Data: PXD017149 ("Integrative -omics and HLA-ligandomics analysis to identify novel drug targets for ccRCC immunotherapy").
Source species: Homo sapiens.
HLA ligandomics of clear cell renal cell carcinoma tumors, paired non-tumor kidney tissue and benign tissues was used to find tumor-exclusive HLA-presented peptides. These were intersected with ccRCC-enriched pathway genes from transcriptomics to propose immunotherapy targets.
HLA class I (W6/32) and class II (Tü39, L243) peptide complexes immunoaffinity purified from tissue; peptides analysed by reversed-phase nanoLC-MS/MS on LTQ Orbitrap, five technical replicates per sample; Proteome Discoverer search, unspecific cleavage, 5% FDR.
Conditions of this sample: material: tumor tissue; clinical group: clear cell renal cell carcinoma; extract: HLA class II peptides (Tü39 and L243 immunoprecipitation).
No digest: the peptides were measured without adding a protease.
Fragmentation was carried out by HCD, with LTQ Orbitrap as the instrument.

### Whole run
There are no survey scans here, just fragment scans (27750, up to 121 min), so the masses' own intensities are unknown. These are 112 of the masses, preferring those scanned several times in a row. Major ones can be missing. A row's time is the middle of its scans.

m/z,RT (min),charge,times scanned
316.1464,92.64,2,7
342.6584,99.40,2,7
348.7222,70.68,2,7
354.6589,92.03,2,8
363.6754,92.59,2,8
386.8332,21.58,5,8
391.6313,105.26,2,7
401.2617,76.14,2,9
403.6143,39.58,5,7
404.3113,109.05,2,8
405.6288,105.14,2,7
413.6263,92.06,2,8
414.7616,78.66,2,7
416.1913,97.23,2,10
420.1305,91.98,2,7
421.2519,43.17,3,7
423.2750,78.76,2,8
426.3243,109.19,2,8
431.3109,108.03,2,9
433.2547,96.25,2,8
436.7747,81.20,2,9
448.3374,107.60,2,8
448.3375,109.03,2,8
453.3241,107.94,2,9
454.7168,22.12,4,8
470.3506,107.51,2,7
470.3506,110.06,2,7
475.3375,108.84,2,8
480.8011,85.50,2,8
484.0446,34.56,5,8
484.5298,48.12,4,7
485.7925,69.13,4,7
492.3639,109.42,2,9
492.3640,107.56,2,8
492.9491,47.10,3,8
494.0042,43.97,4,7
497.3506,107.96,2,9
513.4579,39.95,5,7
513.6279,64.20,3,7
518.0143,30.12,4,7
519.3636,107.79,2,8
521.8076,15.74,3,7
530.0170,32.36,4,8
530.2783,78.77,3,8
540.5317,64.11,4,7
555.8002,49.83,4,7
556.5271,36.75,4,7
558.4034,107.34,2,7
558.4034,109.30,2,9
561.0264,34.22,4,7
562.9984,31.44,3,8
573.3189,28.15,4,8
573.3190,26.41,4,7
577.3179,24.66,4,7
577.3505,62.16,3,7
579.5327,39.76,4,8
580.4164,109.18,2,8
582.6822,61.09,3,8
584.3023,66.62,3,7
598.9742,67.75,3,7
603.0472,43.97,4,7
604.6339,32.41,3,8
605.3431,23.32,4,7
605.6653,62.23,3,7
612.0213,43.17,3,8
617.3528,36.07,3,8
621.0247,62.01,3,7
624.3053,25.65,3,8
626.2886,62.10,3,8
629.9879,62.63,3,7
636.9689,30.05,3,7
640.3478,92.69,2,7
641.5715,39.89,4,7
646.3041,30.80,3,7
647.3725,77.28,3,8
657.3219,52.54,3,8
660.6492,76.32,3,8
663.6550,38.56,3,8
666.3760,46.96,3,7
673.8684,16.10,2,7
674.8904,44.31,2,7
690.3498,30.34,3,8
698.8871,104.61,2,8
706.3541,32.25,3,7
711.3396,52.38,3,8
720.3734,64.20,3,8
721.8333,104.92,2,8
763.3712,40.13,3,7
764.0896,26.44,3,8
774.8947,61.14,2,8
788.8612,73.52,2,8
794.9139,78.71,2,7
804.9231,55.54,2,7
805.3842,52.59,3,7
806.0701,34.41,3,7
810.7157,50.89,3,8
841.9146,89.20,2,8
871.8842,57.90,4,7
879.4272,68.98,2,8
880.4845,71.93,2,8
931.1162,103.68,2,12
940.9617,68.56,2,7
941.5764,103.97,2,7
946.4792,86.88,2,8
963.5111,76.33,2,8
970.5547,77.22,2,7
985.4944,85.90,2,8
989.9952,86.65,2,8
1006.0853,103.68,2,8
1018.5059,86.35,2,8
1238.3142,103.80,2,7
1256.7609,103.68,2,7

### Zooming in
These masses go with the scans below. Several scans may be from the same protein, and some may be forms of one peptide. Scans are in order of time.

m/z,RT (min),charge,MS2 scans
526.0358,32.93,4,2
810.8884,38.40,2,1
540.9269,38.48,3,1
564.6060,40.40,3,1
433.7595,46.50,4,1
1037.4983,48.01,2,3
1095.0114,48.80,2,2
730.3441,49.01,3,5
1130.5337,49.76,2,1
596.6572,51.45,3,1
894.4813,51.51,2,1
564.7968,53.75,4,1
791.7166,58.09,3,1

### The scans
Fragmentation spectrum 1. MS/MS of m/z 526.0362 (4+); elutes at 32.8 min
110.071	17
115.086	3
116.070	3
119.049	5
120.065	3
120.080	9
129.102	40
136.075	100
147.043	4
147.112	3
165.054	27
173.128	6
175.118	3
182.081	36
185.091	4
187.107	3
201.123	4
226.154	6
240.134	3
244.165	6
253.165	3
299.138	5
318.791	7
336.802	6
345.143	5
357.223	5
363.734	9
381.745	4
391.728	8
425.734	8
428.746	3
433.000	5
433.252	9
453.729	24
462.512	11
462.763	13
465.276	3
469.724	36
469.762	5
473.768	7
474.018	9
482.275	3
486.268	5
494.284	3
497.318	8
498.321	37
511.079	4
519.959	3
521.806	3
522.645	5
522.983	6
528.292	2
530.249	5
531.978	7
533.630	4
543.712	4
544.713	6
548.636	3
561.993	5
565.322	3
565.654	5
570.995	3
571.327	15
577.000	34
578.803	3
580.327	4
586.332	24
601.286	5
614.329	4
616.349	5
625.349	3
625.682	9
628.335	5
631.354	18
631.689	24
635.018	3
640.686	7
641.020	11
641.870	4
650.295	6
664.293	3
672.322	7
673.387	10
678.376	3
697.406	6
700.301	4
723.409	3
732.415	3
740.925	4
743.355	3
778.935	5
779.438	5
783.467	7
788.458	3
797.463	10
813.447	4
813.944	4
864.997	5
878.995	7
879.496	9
Peak labels: 182.081 y1 +Y | 345.143 y2 +Y | 357.223 b3 +IRS | 486.268 b4 +E | 697.406 b11++ | 465.276 b11+++ | 740.925 b12++ +S | 494.284 b12+++ | 797.463 b13++ +L | 531.978 b13+++ | 878.995 b14++ +Y | 586.332 b14+++ | 640.686 b15+++ +Y | 253.165 b2-NH3 | 732.415 b12-NH3++ | 788.458 b13-H2O++ | 120.080 imm F | 136.075 imm Y | 641.020 b15+++ M+1 | 879.496 b14++ M+1
Best candidate: IRSEFKRKYGKSLYYY [0.90]
From: Annexin A2 (ANXA2, P07355) (or a close relative)

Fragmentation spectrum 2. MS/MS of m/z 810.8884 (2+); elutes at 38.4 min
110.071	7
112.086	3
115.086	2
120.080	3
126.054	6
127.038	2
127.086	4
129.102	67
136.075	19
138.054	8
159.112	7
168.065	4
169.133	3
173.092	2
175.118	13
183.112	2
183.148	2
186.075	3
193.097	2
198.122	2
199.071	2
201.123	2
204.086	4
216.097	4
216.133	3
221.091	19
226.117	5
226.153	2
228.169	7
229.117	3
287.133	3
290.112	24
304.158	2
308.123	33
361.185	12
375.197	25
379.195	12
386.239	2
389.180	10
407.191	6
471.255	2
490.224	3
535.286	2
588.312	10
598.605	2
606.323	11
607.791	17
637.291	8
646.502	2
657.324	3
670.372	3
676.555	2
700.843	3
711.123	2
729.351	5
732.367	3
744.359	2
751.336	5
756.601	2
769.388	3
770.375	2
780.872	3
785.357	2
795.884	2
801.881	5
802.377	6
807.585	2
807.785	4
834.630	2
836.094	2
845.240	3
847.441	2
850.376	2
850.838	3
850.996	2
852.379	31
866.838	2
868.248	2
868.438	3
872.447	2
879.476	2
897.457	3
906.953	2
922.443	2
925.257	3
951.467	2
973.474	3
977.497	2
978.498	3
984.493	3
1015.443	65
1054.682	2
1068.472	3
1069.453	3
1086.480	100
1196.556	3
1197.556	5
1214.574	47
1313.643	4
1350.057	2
Peak labels: 175.118 y1 +R | 304.158 y2 +E | 375.197 y3 +A | 490.224 y4 +D | 637.291 y5 +F | 751.336 y6 +N | 852.379 y7 +T | 1015.443 y8 +Y | 1086.480 y9 +A | 1214.574 y10 +K | 607.791 y10++ | 1313.643 y11 +V | 657.324 y11++ | 700.843 y12++ +S | 729.351 y13++ +G | 221.091 b2 +YG | 308.123 b3 +S | 407.191 b4 +V | 535.286 b5 +K | 606.323 b6 +A | 769.388 b7 +Y | 287.133 y2-NH3 | 1068.472 y9-H2O | 1069.453 y9-NH3 | 1196.556 y10-H2O | 1197.556 y10-NH3 | 290.112 b3-H2O | 389.180 b4-H2O | 588.312 b6-H2O | 193.097 a2 | 379.195 a4 | 801.881 precursor-H2O++ | 216.097 internal TN | 228.169 internal VK | 386.239 internal SVKA | 112.086 imm R-NH3 | 120.080 imm F | 136.075 imm Y | 802.377 precursor-H2O++ M+1
Best candidate: YGSVKAYTNFDAER [0.99]
From: Annexin A2 (ANXA2, P07355) (or a close relative)

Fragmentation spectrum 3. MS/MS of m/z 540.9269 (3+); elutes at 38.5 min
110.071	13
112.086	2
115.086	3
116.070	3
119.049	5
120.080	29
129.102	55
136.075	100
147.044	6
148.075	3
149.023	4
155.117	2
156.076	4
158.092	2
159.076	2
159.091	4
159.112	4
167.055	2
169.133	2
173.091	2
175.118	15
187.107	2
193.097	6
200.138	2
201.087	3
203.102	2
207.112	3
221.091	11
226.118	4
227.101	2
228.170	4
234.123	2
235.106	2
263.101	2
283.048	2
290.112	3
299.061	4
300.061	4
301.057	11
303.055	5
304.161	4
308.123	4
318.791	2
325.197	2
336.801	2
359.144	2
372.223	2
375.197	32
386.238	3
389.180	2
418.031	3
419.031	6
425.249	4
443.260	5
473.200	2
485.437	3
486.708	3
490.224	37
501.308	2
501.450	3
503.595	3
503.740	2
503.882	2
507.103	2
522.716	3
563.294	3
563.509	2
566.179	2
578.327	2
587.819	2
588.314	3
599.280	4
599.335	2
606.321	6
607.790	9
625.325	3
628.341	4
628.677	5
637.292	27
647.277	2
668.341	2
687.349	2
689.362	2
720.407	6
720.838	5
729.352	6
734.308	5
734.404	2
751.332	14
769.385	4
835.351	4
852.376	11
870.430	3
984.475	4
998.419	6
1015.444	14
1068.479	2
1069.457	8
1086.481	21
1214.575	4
The same neutral mass as scan 2, in a different charge state and at about the same time. Recurring here: that scan's y5, y6, y7, y8, y9, y10, y10++ and y13++.
Peak labels: 175.118 y1 +R | 304.161 y2 +E | 375.197 y3 +A | 490.224 y4 +D | 637.292 y5 +F | 751.332 y6 +N | 852.376 y7 +T | 1015.444 y8 +Y | 1086.481 y9 +A | 1214.575 y10 +K | 607.790 y10++ | 729.352 y13++ +GSV | 221.091 b2 +YG | 308.123 b3 +S | 606.321 b6 +VKA | 769.385 b7 +Y | 870.430 b8 +T | 984.475 b9 +N | 158.092 y1-NH3 | 473.200 y4-NH3 | 734.308 y6-NH3 | 835.351 y7-NH3 | 998.419 y8-NH3 | 1068.479 y9-H2O | 1069.457 y9-NH3 | 599.280 y10-NH3++ | 720.838 y13-NH3++ | 290.112 b3-H2O | 389.180 b4-H2O | 588.314 b6-H2O | 193.097 a2 | 578.327 a6 | 159.112 internal SV-CO | 173.091 internal AE-CO | 187.107 internal SV | 200.138 internal KA | 201.087 internal AE | 207.112 internal AY-CO | 228.170 internal VK | 235.106 internal AY | 263.101 internal FD | 372.223 internal GSVK | 386.238 internal SVKA | 112.086 imm R-NH3 | 120.080 imm F | 136.075 imm Y
Best candidate: YGSVKAYTNFDAER [0.99]
From: Annexin A2 (ANXA2, P07355) (or a close relative)

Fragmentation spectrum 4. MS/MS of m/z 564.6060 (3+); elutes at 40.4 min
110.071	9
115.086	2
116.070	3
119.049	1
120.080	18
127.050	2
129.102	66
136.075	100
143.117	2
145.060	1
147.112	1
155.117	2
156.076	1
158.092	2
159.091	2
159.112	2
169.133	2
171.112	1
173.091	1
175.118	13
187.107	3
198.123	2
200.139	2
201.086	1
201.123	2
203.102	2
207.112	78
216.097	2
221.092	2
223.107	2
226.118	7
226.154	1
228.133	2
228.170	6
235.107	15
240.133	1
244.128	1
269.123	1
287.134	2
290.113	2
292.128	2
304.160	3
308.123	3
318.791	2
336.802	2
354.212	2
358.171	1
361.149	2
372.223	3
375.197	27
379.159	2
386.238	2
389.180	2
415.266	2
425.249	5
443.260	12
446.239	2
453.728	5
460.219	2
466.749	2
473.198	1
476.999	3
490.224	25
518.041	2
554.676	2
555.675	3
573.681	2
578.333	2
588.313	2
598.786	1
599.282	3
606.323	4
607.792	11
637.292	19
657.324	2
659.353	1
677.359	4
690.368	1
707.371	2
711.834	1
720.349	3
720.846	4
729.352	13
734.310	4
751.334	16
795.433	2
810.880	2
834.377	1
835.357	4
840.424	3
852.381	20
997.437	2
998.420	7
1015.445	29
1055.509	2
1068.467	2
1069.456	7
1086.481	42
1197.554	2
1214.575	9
Compared with scan 2, the neutral mass is about 71.03 Da heavier. Recurring here: scan 2's y6, y7, y8, y9, y10, y10++, y11++ and y13++. Moved by the same mass: that scan's b2 to 292.128 (b3 here), b3 to 379.159 (b4 here), b5 to 606.323 (b6 here), b6 to 677.359 (b7 here), b7 to 840.424 (b8 here).
Peak labels: 175.118 y1 +R | 304.160 y2 +E | 375.197 y3 +A | 490.224 y4 +D | 637.292 y5 +F | 751.334 y6 +N | 852.381 y7 +T | 1015.445 y8 +Y | 1086.481 y9 +A | 1214.575 y10 +K | 607.792 y10++ | 657.324 y11++ +V | 729.352 y13++ +GS | 810.880 y14++ +Y | 235.107 b2 +AY | 292.128 b3 +G | 379.159 b4 +S | 606.323 b6 +VK | 677.359 b7 +A | 840.424 b8 +Y | 1055.509 b10 +TN | 158.092 y1-NH3 | 287.134 y2-NH3 | 358.171 y3-NH3 | 473.198 y4-NH3 | 734.310 y6-NH3 | 834.377 y7-H2O | 835.357 y7-NH3 | 997.437 y8-H2O | 998.420 y8-NH3 | 1068.467 y9-H2O | 1069.456 y9-NH3 | 1197.554 y10-NH3 | 598.786 y10-H2O++ | 599.282 y10-NH3++ | 720.349 y13-H2O++ | 361.149 b4-H2O | 460.219 b5-H2O | 588.313 b6-H2O | 659.353 b7-H2O | 207.112 a2 | 127.050 internal GS-H2O | 145.060 internal GS | 159.112 internal SV-CO | 173.091 internal AE-CO | 187.107 internal SV | 200.139 internal KA | 201.086 internal AE | 216.097 internal TN | 221.092 internal YG | 226.118 internal GSV-H2O | 228.170 internal VK | 244.128 internal GSV | 290.113 internal YGS-H2O | 308.123 internal YGS | 372.223 internal GSVK | 386.238 internal SVKA | 120.080 imm F | 136.075 imm Y | 720.846 y13-H2O++ M+1
Best candidate: AYGSVKAYTNFDAER [0.99]
From: Annexin A2 (ANXA2, P07355) (or a close relative)

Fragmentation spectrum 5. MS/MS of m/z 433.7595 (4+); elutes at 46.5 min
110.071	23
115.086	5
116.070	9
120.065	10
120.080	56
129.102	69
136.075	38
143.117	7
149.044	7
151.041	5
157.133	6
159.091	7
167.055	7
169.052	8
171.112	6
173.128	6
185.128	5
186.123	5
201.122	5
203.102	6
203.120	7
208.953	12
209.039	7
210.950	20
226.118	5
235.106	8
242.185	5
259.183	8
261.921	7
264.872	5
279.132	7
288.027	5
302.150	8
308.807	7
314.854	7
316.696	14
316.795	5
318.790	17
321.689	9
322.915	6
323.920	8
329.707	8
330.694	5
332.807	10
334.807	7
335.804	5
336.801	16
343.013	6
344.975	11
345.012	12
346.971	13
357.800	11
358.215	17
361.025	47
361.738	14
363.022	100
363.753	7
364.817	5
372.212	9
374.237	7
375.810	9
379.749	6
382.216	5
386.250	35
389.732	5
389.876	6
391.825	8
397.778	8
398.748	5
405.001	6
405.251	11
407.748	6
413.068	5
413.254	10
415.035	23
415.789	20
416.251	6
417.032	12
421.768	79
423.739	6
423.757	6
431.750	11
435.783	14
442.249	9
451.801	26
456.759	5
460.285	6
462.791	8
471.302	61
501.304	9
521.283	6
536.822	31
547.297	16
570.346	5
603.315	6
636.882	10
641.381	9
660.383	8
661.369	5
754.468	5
Peak labels: 329.707 y6++ | 386.250 y7++ +L | 421.768 y8++ +A | 471.302 y9++ +V | 536.822 y10++ +M | 358.215 y10+++ | 405.001 y14++++ | 547.297 b4 | 660.383 b5 +L | 330.694 b5++ | 442.249 y4-NH3 | 570.346 y5-NH3 | 641.381 y6-NH3 | 754.468 y7-NH3 | 413.254 y8-NH3++ | 462.791 y9-NH3++ | 321.689 b5-H2O++ | 235.106 a2 | 302.150 internal MVA | 120.080 imm F | 405.251 y14++++ M+1
Best candidate: DFRKLMVALAKGRRA [0.90]
From: Annexin A2 (ANXA2, P07355) (or a close relative)

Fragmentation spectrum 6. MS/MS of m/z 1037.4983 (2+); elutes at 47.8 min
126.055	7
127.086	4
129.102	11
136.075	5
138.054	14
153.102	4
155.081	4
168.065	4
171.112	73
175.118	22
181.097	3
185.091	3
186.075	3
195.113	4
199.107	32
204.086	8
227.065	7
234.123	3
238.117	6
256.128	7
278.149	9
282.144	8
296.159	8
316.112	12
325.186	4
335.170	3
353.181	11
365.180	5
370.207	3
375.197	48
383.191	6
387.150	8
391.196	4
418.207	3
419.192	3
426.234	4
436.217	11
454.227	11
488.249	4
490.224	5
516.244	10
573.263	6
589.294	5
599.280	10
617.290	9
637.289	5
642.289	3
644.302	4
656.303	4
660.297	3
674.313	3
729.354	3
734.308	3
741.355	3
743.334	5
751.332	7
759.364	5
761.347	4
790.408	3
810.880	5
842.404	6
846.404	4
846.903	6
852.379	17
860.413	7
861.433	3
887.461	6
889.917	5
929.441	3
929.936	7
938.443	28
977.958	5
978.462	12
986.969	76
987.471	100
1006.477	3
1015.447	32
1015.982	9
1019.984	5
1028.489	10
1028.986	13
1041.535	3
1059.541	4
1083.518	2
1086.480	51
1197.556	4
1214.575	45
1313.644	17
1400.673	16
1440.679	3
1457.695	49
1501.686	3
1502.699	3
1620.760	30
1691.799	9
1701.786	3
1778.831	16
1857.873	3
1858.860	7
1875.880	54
Compared with scan 4, this peptide measures about 382.19 Da heavier. The peaks in common include scan 4's y5, y6, y7, y8, y9, y10, y13++ and y14++. Shifted by that mass: scan 4's b2 to 617.290 (b6 here), b3 to 674.313 (b7 here), b4 to 761.347 (b8 here), b7 to 1059.541 (b11 here).
Peak labels: 175.118 y1 +R | 375.197 y3 +AE | 490.224 y4 +D | 637.289 y5 +F | 751.332 y6 +N | 852.379 y7 +T | 1015.447 y8 +Y | 1086.480 y9 +A | 1214.575 y10 +K | 1313.644 y11 +V | 1400.673 y12 +S | 1457.695 y13 +G | 729.354 y13++ | 1620.760 y14 +Y | 810.880 y14++ | 1691.799 y15 +A | 846.404 y15++ | 1778.831 y16 +S | 889.917 y16++ | 1875.880 y17 +P | 938.443 y17++ | 986.969 y18++ +P | 199.107 b2 +TP | 296.159 b3 +P | 383.191 b4 +S | 454.227 b5 +A | 617.290 b6 +Y | 674.313 b7 +G | 761.347 b8 +S | 860.413 b9 +V | 1059.541 b11 +KA | 734.308 y6-NH3 | 1197.556 y10-NH3 | 1440.679 y13-NH3 | 1857.873 y17-H2O | 1858.860 y17-NH3 | 929.441 y17-H2O++ | 929.936 y17-NH3++ | 977.958 y18-H2O++ | 978.462 y18-NH3++ | 181.097 b2-H2O | 278.149 b3-H2O | 365.180 b4-H2O | 436.217 b5-H2O | 599.280 b6-H2O | 656.303 b7-H2O | 743.334 b8-H2O | 842.404 b9-H2O | 1041.535 b11-H2O | 171.112 a2 | 426.234 a5 | 589.294 a6 | 1028.489 precursor-H2O++ | 1028.986 precursor-NH3++ | 185.091 internal PS | 195.113 internal PP | 238.117 internal PSA-H2O | 256.128 internal PSA | 282.144 internal PPS | 316.112 internal DAE | 353.181 internal PPSA | 419.192 internal PSAY | 516.244 internal PPSAY | 573.263 internal PPSAYG | 136.075 imm Y | 846.903 y15++ M+1 | 987.471 y18++ M+1
Best candidate: TPPSAYGSVKAYTNFDAER [0.99]
From: Annexin A2 (ANXA2, P07355) (or a close relative)

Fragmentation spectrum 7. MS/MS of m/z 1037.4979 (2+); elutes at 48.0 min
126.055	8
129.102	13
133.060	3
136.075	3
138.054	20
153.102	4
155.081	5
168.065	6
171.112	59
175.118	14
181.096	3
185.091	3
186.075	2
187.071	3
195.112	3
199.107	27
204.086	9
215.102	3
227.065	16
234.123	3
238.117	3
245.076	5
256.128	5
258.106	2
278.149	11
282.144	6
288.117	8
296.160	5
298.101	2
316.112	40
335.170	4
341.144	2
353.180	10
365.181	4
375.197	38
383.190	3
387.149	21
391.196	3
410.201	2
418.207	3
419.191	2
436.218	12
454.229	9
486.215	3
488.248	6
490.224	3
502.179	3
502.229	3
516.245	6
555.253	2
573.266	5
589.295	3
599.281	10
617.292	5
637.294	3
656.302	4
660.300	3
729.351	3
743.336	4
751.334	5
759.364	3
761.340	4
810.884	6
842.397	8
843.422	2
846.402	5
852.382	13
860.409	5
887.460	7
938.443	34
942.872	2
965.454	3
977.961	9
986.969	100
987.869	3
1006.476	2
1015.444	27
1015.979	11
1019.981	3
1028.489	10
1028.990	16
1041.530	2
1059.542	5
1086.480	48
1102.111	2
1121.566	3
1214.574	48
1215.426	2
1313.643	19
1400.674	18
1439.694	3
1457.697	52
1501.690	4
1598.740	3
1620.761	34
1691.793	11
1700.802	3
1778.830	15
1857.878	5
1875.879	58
Same precursor as scan 6 and at about the same time. The peaks in common include scan 6's y14, y14++, y15, y15++, y16, y17, y17++ and y18++.
Peak labels: 175.118 y1 +R | 375.197 y3 +AE | 490.224 y4 +D | 637.294 y5 +F | 751.334 y6 +N | 852.382 y7 +T | 1015.444 y8 +Y | 1086.480 y9 +A | 1214.574 y10 +K | 1313.643 y11 +V | 1400.674 y12 +S | 1457.697 y13 +G | 729.351 y13++ | 1620.761 y14 +Y | 810.884 y14++ | 1691.793 y15 +A | 846.402 y15++ | 1778.830 y16 +S | 1875.879 y17 +P | 938.443 y17++ | 986.969 y18++ +P | 199.107 b2 +TP | 296.160 b3 +P | 383.190 b4 +S | 454.229 b5 +A | 617.292 b6 +Y | 761.340 b8 +GS | 860.409 b9 +V | 1059.542 b11 +KA | 1439.694 y13-H2O | 1857.878 y17-H2O | 977.961 y18-H2O++ | 181.096 b2-H2O | 278.149 b3-H2O | 365.181 b4-H2O | 436.218 b5-H2O | 599.281 b6-H2O | 656.302 b7-H2O | 743.336 b8-H2O | 842.397 b9-H2O | 1041.530 b11-H2O | 171.112 a2 | 589.295 a6 | 1028.489 precursor-H2O++ | 1028.990 precursor-NH3++ | 185.091 internal PS | 187.071 internal DA | 195.112 internal PP | 238.117 internal PSA-H2O | 256.128 internal PSA | 282.144 internal PPS | 298.101 internal DAE-H2O | 316.112 internal DAE | 353.180 internal PPSA | 419.191 internal PSAY | 516.245 internal PPSAY | 573.266 internal PPSAYG | 136.075 imm Y
Best candidate: TPPSAYGSVKAYTNFDAER [0.99]
From: Annexin A2 (ANXA2, P07355) (or a close relative)

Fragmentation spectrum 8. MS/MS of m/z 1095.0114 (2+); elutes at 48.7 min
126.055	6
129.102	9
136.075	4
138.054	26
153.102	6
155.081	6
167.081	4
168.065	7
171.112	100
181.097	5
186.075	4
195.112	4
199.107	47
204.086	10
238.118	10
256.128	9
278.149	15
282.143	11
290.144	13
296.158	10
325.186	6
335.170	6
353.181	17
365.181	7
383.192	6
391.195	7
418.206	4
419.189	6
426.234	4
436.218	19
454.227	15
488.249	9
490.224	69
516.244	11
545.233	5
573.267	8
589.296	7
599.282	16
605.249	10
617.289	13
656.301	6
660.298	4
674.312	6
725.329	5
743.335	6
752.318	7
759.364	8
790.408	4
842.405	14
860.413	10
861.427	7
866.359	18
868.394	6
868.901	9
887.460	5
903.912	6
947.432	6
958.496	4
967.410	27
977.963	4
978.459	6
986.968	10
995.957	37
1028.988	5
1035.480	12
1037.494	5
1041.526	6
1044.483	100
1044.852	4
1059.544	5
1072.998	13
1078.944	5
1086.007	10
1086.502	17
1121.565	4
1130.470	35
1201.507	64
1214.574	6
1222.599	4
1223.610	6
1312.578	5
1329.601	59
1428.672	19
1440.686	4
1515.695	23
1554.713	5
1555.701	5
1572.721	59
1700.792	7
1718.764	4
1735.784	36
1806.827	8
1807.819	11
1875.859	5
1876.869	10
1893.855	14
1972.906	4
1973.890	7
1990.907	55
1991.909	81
Compared with scan 6, the neutral mass is about 115.03 Da heavier. Shared peaks include scan 6's b2, b3, b4, b5, b6, b7, b9 and b11. Moved by the same mass: that scan's y1 to 290.144 (y2 here), y3 to 490.224 (y4 here), y4 to 605.249 (y5 here), y5 to 752.318 (y6 here), y6 to 866.359 (y7 here).
Peak labels: 290.144 y2 +RD | 419.189 y3 +E | 490.224 y4 +A | 605.249 y5 +D | 752.318 y6 +F | 866.359 y7 +N | 967.410 y8 +T | 1130.470 y9 +Y | 1201.507 y10 +A | 1329.601 y11 +K | 1428.672 y12 +V | 1515.695 y13 +S | 1572.721 y14 +G | 1735.784 y15 +Y | 868.394 y15++ | 1806.827 y16 +A | 903.912 y16++ | 1893.855 y17 +S | 947.432 y17++ | 1990.907 y18 +P | 995.957 y18++ | 1044.483 y19++ +P | 199.107 b2 +TP | 296.158 b3 +P | 383.192 b4 +S | 454.227 b5 +A | 617.289 b6 +Y | 674.312 b7 +G | 860.413 b9 +SV | 1059.544 b11 +KA | 1222.599 b12 +Y | 1312.578 y11-NH3 | 1554.713 y14-H2O | 1555.701 y14-NH3 | 1718.764 y15-NH3 | 1875.859 y17-H2O | 1972.906 y18-H2O | 1973.890 y18-NH3 | 1035.480 y19-H2O++ | 181.097 b2-H2O | 278.149 b3-H2O | 365.181 b4-H2O | 436.218 b5-H2O | 599.282 b6-H2O | 656.301 b7-H2O | 743.335 b8-H2O | 842.405 b9-H2O | 1041.526 b11-H2O | 171.112 a2 | 426.234 a5 | 589.296 a6 | 1086.007 precursor-H2O++ | 1086.502 precursor-NH3++ | 195.112 internal PP | 238.118 internal PSA-H2O | 256.128 internal PSA | 282.143 internal PPS | 353.181 internal PPSA | 516.244 internal PPSAY | 573.267 internal PPSAYG | 136.075 imm Y | 868.901 y15++ M+1 | 1223.610 b12 M+1 | 1807.819 y16 M+1 | 1876.869 y17-H2O M+1 | 1991.909 y18 M+1
Best candidate: TPPSAYGSVKAYTNFDAERD [0.99]
From: Annexin A2 (ANXA2, P07355) (or a close relative)

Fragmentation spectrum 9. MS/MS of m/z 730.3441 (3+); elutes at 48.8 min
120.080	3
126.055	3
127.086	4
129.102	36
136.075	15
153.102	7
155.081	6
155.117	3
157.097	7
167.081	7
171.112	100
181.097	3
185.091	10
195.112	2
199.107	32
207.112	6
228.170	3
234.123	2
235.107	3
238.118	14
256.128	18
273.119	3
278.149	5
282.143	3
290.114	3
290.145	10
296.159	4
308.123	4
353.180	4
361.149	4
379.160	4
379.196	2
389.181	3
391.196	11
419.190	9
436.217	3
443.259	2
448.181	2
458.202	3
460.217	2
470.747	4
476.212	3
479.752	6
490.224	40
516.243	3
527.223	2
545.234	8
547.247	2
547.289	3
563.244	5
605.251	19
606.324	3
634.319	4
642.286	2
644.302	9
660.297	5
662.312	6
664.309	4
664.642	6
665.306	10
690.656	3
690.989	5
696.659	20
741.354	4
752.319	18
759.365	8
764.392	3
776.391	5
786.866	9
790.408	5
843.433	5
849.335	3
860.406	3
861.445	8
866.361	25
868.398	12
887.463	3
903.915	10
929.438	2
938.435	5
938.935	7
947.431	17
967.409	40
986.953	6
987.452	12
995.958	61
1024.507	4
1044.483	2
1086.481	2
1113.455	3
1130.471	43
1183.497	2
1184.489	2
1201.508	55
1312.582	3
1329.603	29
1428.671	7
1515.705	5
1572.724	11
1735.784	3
Same neutral mass as scan 8, at another charge and at about the same time. Shared peaks include scan 8's y13, y14, y15, y15++, y16++, y17++, y18++ and y19++.
Peak labels: 290.145 y2 +RD | 419.190 y3 +E | 490.224 y4 +A | 605.251 y5 +D | 752.319 y6 +F | 866.361 y7 +N | 967.409 y8 +T | 1130.471 y9 +Y | 1201.508 y10 +A | 1329.603 y11 +K | 665.306 y11++ | 1428.671 y12 +V | 1515.705 y13 +S | 1572.724 y14 +G | 786.866 y14++ | 1735.784 y15 +Y | 868.398 y15++ | 903.915 y16++ +A | 947.431 y17++ +S | 995.958 y18++ +P | 664.309 y18+++ | 1044.483 y19++ +P | 696.659 y19+++ | 199.107 b2 +TP | 296.159 b3 +P | 860.406 b9 | 273.119 y2-NH3 | 849.335 y7-NH3 | 1113.455 y9-NH3 | 1183.497 y10-H2O | 1184.489 y10-NH3 | 1312.582 y11-NH3 | 938.435 y17-H2O++ | 986.953 y18-H2O++ | 987.452 y18-NH3++ | 181.097 b2-H2O | 278.149 b3-H2O | 436.217 b5-H2O | 171.112 a2 | 157.097 internal PS-CO | 167.081 internal PS-H2O | 185.091 internal PS | 195.112 internal PP | 207.112 internal AY-CO | 228.170 internal VK | 235.107 internal AY | 238.118 internal PSA-H2O | 256.128 internal PSA | 282.143 internal PPS | 290.114 internal YGS-H2O | 308.123 internal YGS | 353.180 internal PPSA | 361.149 internal YTN-H2O | 379.160 internal YTN | 448.181 internal NFDA | 476.212 internal PSAYG | 516.243 internal PPSAY | 563.244 internal PSAYGS | 120.080 imm F | 136.075 imm Y | 664.642 y18+++ M+1 | 938.935 y17-H2O++ M+1
Best candidate: TPPSAYGSVKAYTNFDAERD [0.99]
From: Annexin A2 (ANXA2, P07355) (or a close relative)

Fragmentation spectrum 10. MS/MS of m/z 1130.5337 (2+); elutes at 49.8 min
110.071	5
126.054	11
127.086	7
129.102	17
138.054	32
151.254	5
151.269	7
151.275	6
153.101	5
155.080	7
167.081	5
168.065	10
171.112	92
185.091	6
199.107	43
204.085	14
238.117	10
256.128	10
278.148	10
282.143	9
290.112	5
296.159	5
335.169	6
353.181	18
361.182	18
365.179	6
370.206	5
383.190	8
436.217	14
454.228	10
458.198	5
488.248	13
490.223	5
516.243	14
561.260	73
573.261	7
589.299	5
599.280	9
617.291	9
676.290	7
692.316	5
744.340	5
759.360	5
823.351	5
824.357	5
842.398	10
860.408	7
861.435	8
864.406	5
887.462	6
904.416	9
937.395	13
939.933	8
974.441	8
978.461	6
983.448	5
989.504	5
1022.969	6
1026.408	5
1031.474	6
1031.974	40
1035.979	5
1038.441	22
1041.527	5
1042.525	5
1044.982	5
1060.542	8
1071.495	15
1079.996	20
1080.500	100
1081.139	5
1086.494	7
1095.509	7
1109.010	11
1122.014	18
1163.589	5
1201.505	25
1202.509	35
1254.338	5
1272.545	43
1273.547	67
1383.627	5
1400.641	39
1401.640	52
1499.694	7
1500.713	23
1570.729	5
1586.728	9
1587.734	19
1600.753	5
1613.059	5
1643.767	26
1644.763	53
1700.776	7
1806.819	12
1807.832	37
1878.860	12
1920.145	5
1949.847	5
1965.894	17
Compared with scan 9, this peptide measures about 71.04 Da heavier. The peaks in common include scan 9's b2, b3 and b9. Moved by the same mass: that scan's y2 to 361.182 (y3 here), y3 to 490.223 (y4 here), y4 to 561.260 (y5 here), y5 to 676.290 (y6 here), y6 to 823.351 (y7 here).
Peak labels: 361.182 y3 +RDA | 490.223 y4 +E | 561.260 y5 +A | 676.290 y6 +D | 823.351 y7 +F | 937.395 y8 +N | 1038.441 y9 +T | 1201.505 y10 +Y | 1272.545 y11 +A | 1400.641 y12 +K | 1499.694 y13 +V | 1586.728 y14 +S | 1643.767 y15 +G | 1806.819 y16 +Y | 1031.474 y19++ +PSA | 1079.996 y20++ +P | 199.107 b2 +TP | 296.159 b3 +P | 383.190 b4 +S | 454.228 b5 +A | 617.291 b6 +Y | 860.408 b9 +GSV | 692.316 y12-NH3++ | 974.441 y18-NH3++ | 1022.969 y19-NH3++ | 1071.495 y20-NH3++ | 278.148 b3-H2O | 365.179 b4-H2O | 436.217 b5-H2O | 599.280 b6-H2O | 842.398 b9-H2O | 1041.527 b11-H2O | 1042.525 b11-NH3 | 171.112 a2 | 1122.014 precursor-NH3++ | 167.081 internal PS-H2O | 185.091 internal PS | 238.117 internal PSA-H2O | 256.128 internal PSA | 282.143 internal PPS | 353.181 internal PPSA | 516.243 internal PPSAY | 573.261 internal PPSAYG | 824.357 y7 M+1 | 1202.509 y10 M+1 | 1273.547 y11 M+1 | 1401.640 y12 M+1
Best candidate: TPPSAYGSVKAYTNFDAERDA [0.99]
From: Annexin A2 (ANXA2, P07355) (or a close relative)

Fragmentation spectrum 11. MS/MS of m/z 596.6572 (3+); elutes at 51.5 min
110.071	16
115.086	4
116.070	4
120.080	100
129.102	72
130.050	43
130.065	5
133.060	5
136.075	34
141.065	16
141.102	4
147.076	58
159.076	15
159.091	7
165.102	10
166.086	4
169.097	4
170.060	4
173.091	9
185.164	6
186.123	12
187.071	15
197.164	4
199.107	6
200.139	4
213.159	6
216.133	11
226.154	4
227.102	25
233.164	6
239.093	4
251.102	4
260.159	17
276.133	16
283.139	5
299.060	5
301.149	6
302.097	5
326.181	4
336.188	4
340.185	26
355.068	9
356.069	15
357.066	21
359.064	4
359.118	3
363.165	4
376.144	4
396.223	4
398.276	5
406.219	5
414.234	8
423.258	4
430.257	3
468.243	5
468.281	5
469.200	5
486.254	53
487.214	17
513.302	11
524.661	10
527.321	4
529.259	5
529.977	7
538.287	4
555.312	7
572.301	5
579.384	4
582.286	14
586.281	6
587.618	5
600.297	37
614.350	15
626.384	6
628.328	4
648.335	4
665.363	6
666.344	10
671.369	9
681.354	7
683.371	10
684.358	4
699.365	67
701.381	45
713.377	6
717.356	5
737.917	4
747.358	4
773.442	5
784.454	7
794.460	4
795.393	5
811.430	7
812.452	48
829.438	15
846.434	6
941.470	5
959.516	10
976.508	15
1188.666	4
Peak labels: 147.076 y1 +Q | 260.159 y2 +I | 486.254 y4 +PE | 614.350 y5 +K | 701.381 y6 +S | 829.438 y7 +Q | 976.508 y8 +F | 1188.666 y10 +VI | 187.071 b2 +AD | 302.097 b3 +D | 359.118 b4 +G | 487.214 b5 +K | 600.297 b6 +I | 699.365 b7 +V | 812.452 b8 +I | 959.516 b9 +F | 130.050 y1-NH3 | 468.243 y4-H2O | 683.371 y6-H2O | 684.358 y6-NH3 | 811.430 y7-H2O | 406.219 y7-H2O++ | 469.200 b5-H2O | 582.286 b6-H2O | 681.354 b7-H2O | 159.076 a2 | 572.301 a6 | 671.369 a7 | 784.454 a8 | 185.164 internal IV-CO | 186.123 internal GK | 199.107 internal PE-CO | 213.159 internal IV | 216.133 internal SK | 226.154 internal KP | 227.102 internal PE | 276.133 internal FQ | 301.149 internal DGK | 340.185 internal PEI | 363.165 internal FQS | 398.276 internal GKIV | 414.234 internal DGKI | 468.281 internal KPEI | 120.080 imm F
Best candidate: ADDGKIVIFQSKPEIQ [0.99]
From: Transmembrane protein 59 (TMEM59, Q9BXS4)

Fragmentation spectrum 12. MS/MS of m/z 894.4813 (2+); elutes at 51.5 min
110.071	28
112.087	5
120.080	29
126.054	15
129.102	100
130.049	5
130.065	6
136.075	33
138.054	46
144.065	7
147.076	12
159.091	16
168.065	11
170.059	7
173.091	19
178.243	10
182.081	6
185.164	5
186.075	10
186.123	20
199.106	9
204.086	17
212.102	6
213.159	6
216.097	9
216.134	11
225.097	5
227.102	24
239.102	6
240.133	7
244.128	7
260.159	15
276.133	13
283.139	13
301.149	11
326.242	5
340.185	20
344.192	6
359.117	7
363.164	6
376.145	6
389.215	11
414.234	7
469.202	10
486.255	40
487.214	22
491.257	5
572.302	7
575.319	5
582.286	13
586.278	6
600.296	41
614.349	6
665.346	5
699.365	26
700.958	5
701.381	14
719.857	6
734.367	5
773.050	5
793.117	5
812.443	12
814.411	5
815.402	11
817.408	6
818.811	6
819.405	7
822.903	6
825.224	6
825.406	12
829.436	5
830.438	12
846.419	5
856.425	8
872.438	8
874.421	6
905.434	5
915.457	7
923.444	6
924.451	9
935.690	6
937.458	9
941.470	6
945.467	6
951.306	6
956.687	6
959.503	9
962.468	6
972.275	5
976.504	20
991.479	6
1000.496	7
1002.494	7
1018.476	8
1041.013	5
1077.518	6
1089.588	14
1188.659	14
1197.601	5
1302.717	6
The same neutral mass as scan 11, at another charge and at about the same time. Recurring here: scan 11's y1, y2, y4, y5, y6, y7, y8 and y10.
Peak labels: 147.076 y1 +Q | 260.159 y2 +I | 486.255 y4 +PE | 614.349 y5 +K | 701.381 y6 +S | 829.436 y7 +Q | 976.504 y8 +F | 1089.588 y9 +I | 1188.659 y10 +V | 359.117 b4 | 487.214 b5 +K | 600.296 b6 +I | 699.365 b7 +V | 812.443 b8 +I | 959.503 b9 +F | 130.049 y1-NH3 | 469.202 b5-H2O | 582.286 b6-H2O | 572.302 a6 | 301.149 internal DGK | 326.242 internal IVI | 340.185 internal PEI | 344.192 internal QSK | 363.164 internal FQS | 389.215 internal IFQ | 414.234 internal DGKI | 491.257 internal FQSK | 120.080 imm F
Best candidate: ADDGKIVIFQSKPEIQ [0.99]
From: Transmembrane protein 59 (TMEM59, Q9BXS4)

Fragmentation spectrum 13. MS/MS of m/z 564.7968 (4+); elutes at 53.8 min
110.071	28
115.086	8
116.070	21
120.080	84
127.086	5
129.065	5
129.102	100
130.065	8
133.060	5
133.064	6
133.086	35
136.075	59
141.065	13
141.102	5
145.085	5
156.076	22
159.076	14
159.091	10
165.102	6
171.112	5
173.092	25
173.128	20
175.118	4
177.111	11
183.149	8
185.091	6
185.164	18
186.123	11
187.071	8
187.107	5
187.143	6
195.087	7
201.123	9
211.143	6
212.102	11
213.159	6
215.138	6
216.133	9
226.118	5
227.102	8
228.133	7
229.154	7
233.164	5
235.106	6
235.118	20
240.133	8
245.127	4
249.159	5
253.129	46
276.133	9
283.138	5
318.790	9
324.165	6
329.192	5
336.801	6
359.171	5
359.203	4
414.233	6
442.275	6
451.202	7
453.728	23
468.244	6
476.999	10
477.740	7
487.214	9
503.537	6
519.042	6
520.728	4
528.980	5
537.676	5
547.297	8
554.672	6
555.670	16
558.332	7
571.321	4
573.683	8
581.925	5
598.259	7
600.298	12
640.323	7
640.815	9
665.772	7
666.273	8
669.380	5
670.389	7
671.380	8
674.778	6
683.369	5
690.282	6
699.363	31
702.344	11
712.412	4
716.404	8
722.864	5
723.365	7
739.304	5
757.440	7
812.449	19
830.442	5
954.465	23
Against scan 11, this peptide measures about 468.21 Da heavier. Recurring here: that scan's b2, b5, b6, b7 and b8. Moved by the same mass: that scan's y4 to 954.465 (y8 here).
Peak labels: 156.076 y1 +H | 253.129 y2 +P | 324.165 y3 +A | 954.465 y8 | 477.740 y8++ | 722.864 y12++ | 187.071 b2 +AD | 487.214 b5 +DGK | 600.298 b6 +I | 699.363 b7 +V | 812.449 b8 +I | 235.118 y2-H2O | 598.259 y5-NH3 | 640.323 y11-H2O++ | 640.815 y11-NH3++ | 235.106 b5-H2O++ | 159.076 a2 | 414.233 internal DGKI | 468.244 internal PEIQ | 702.344 internal PEIQYA | 110.071 imm H | 120.080 imm F | 136.075 imm Y | 723.365 y12++ M+1
Best candidate: ADDGKIVIFQSKPEIQYAPH [0.90]
From: Transmembrane protein 59 (TMEM59, Q9BXS4)

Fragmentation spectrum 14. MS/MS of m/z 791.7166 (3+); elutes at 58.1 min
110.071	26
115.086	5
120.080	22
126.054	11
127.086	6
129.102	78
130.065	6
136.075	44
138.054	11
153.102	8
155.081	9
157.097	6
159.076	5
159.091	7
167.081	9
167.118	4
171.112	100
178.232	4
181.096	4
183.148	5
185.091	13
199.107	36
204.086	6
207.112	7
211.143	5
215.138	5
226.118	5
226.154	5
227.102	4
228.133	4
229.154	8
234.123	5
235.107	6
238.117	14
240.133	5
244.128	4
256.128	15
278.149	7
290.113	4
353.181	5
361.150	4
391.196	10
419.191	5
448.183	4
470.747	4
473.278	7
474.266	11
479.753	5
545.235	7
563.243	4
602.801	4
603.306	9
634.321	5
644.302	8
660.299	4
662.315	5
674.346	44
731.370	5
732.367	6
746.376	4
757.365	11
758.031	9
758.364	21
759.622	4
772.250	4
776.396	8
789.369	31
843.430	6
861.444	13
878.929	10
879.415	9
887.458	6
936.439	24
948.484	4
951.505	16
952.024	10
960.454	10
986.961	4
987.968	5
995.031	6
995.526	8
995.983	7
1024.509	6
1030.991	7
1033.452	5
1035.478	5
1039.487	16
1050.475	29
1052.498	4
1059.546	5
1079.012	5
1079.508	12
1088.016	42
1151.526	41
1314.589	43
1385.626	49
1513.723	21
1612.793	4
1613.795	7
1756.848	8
Relative to scan 10, the neutral mass is about 113.08 Da heavier. Shared peaks include scan 10's b2. Moved by the same mass: that scan's y3 to 474.266 (y4 here), y4 to 603.306 (y5 here), y5 to 674.346 (y6 here), y6 to 789.369 (y7 here), y7 to 936.439 (y8 here).
Peak labels: 474.266 y4 | 603.306 y5 +E | 674.346 y6 +A | 789.369 y7 +D | 936.439 y8 +F | 1050.475 y9 +N | 1151.526 y10 +T | 1314.589 y11 +Y | 1385.626 y12 +A | 1513.723 y13 +K | 757.365 y13++ | 1612.793 y14 +V | 1756.848 y16 +GS | 878.929 y16++ | 960.454 y17++ +Y | 995.983 y18++ +A | 1039.487 y19++ +S | 1088.016 y20++ +P | 758.031 y21+++ +P | 199.107 b2 +TP | 1059.546 b11 | 1033.452 y9-NH3 | 986.961 y18-H2O++ | 1030.991 y19-NH3++ | 1079.012 y20-H2O++ | 1079.508 y20-NH3++ | 181.096 b2-H2O | 278.149 b3-H2O | 602.801 b12-H2O++ | 171.112 a2 | 157.097 internal PS-CO | 159.076 internal SA | 167.081 internal PS-H2O | 185.091 internal PS | 207.112 internal AY-CO | 226.118 internal GSV-H2O | 235.107 internal AY | 238.117 internal PSA-H2O | 244.128 internal GSV | 256.128 internal PSA | 353.181 internal PPSA | 419.191 internal PSAY | 448.183 internal NFDA | 563.243 internal PSAYGS | 120.080 imm F | 136.075 imm Y | 758.364 y21+++ M+1 | 1613.795 y14 M+1
Best candidate: TPPSAYGSVKAYTNFDAERDAL [0.99]
From: Annexin A2 (ANXA2, P07355) (or a close relative)

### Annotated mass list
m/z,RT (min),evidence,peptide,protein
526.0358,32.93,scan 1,IRSEFKRKYGKSLYYY,ANXA2 (or a close relative)
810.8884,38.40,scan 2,YGSVKAYTNFDAER,ANXA2 (or a close relative)
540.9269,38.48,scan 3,YGSVKAYTNFDAER,ANXA2 (or a close relative)
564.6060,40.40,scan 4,AYGSVKAYTNFDAER,ANXA2 (or a close relative)
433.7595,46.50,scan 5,DFRKLMVALAKGRRA,ANXA2 (or a close relative)
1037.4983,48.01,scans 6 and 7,TPPSAYGSVKAYTNFDAER,ANXA2 (or a close relative)
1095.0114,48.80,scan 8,TPPSAYGSVKAYTNFDAERD,ANXA2 (or a close relative)
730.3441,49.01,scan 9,TPPSAYGSVKAYTNFDAERD,ANXA2 (or a close relative)
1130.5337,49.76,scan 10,TPPSAYGSVKAYTNFDAERDA,ANXA2 (or a close relative)
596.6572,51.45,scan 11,ADDGKIVIFQSKPEIQ,TMEM59
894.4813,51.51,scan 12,ADDGKIVIFQSKPEIQ,TMEM59
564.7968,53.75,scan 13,ADDGKIVIFQSKPEIQYAPH,TMEM59
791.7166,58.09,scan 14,TPPSAYGSVKAYTNFDAERDAL,ANXA2 (or a close relative)

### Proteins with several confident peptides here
- Scans 1, 2, 3, 4, 5, 6, 7, 8, 9, 10 and 14: 8 peptides of Annexin A2 (ANXA2, P07355). These scans cover residues 19-40, 166-180 and 303-318 of its 339 residues. Each could also come from a close relative.
- Scans 11, 12 and 13: 2 peptides of Transmembrane protein 59 (TMEM59, Q9BXS4). These scans cover residues 172-191 of its 323 residues.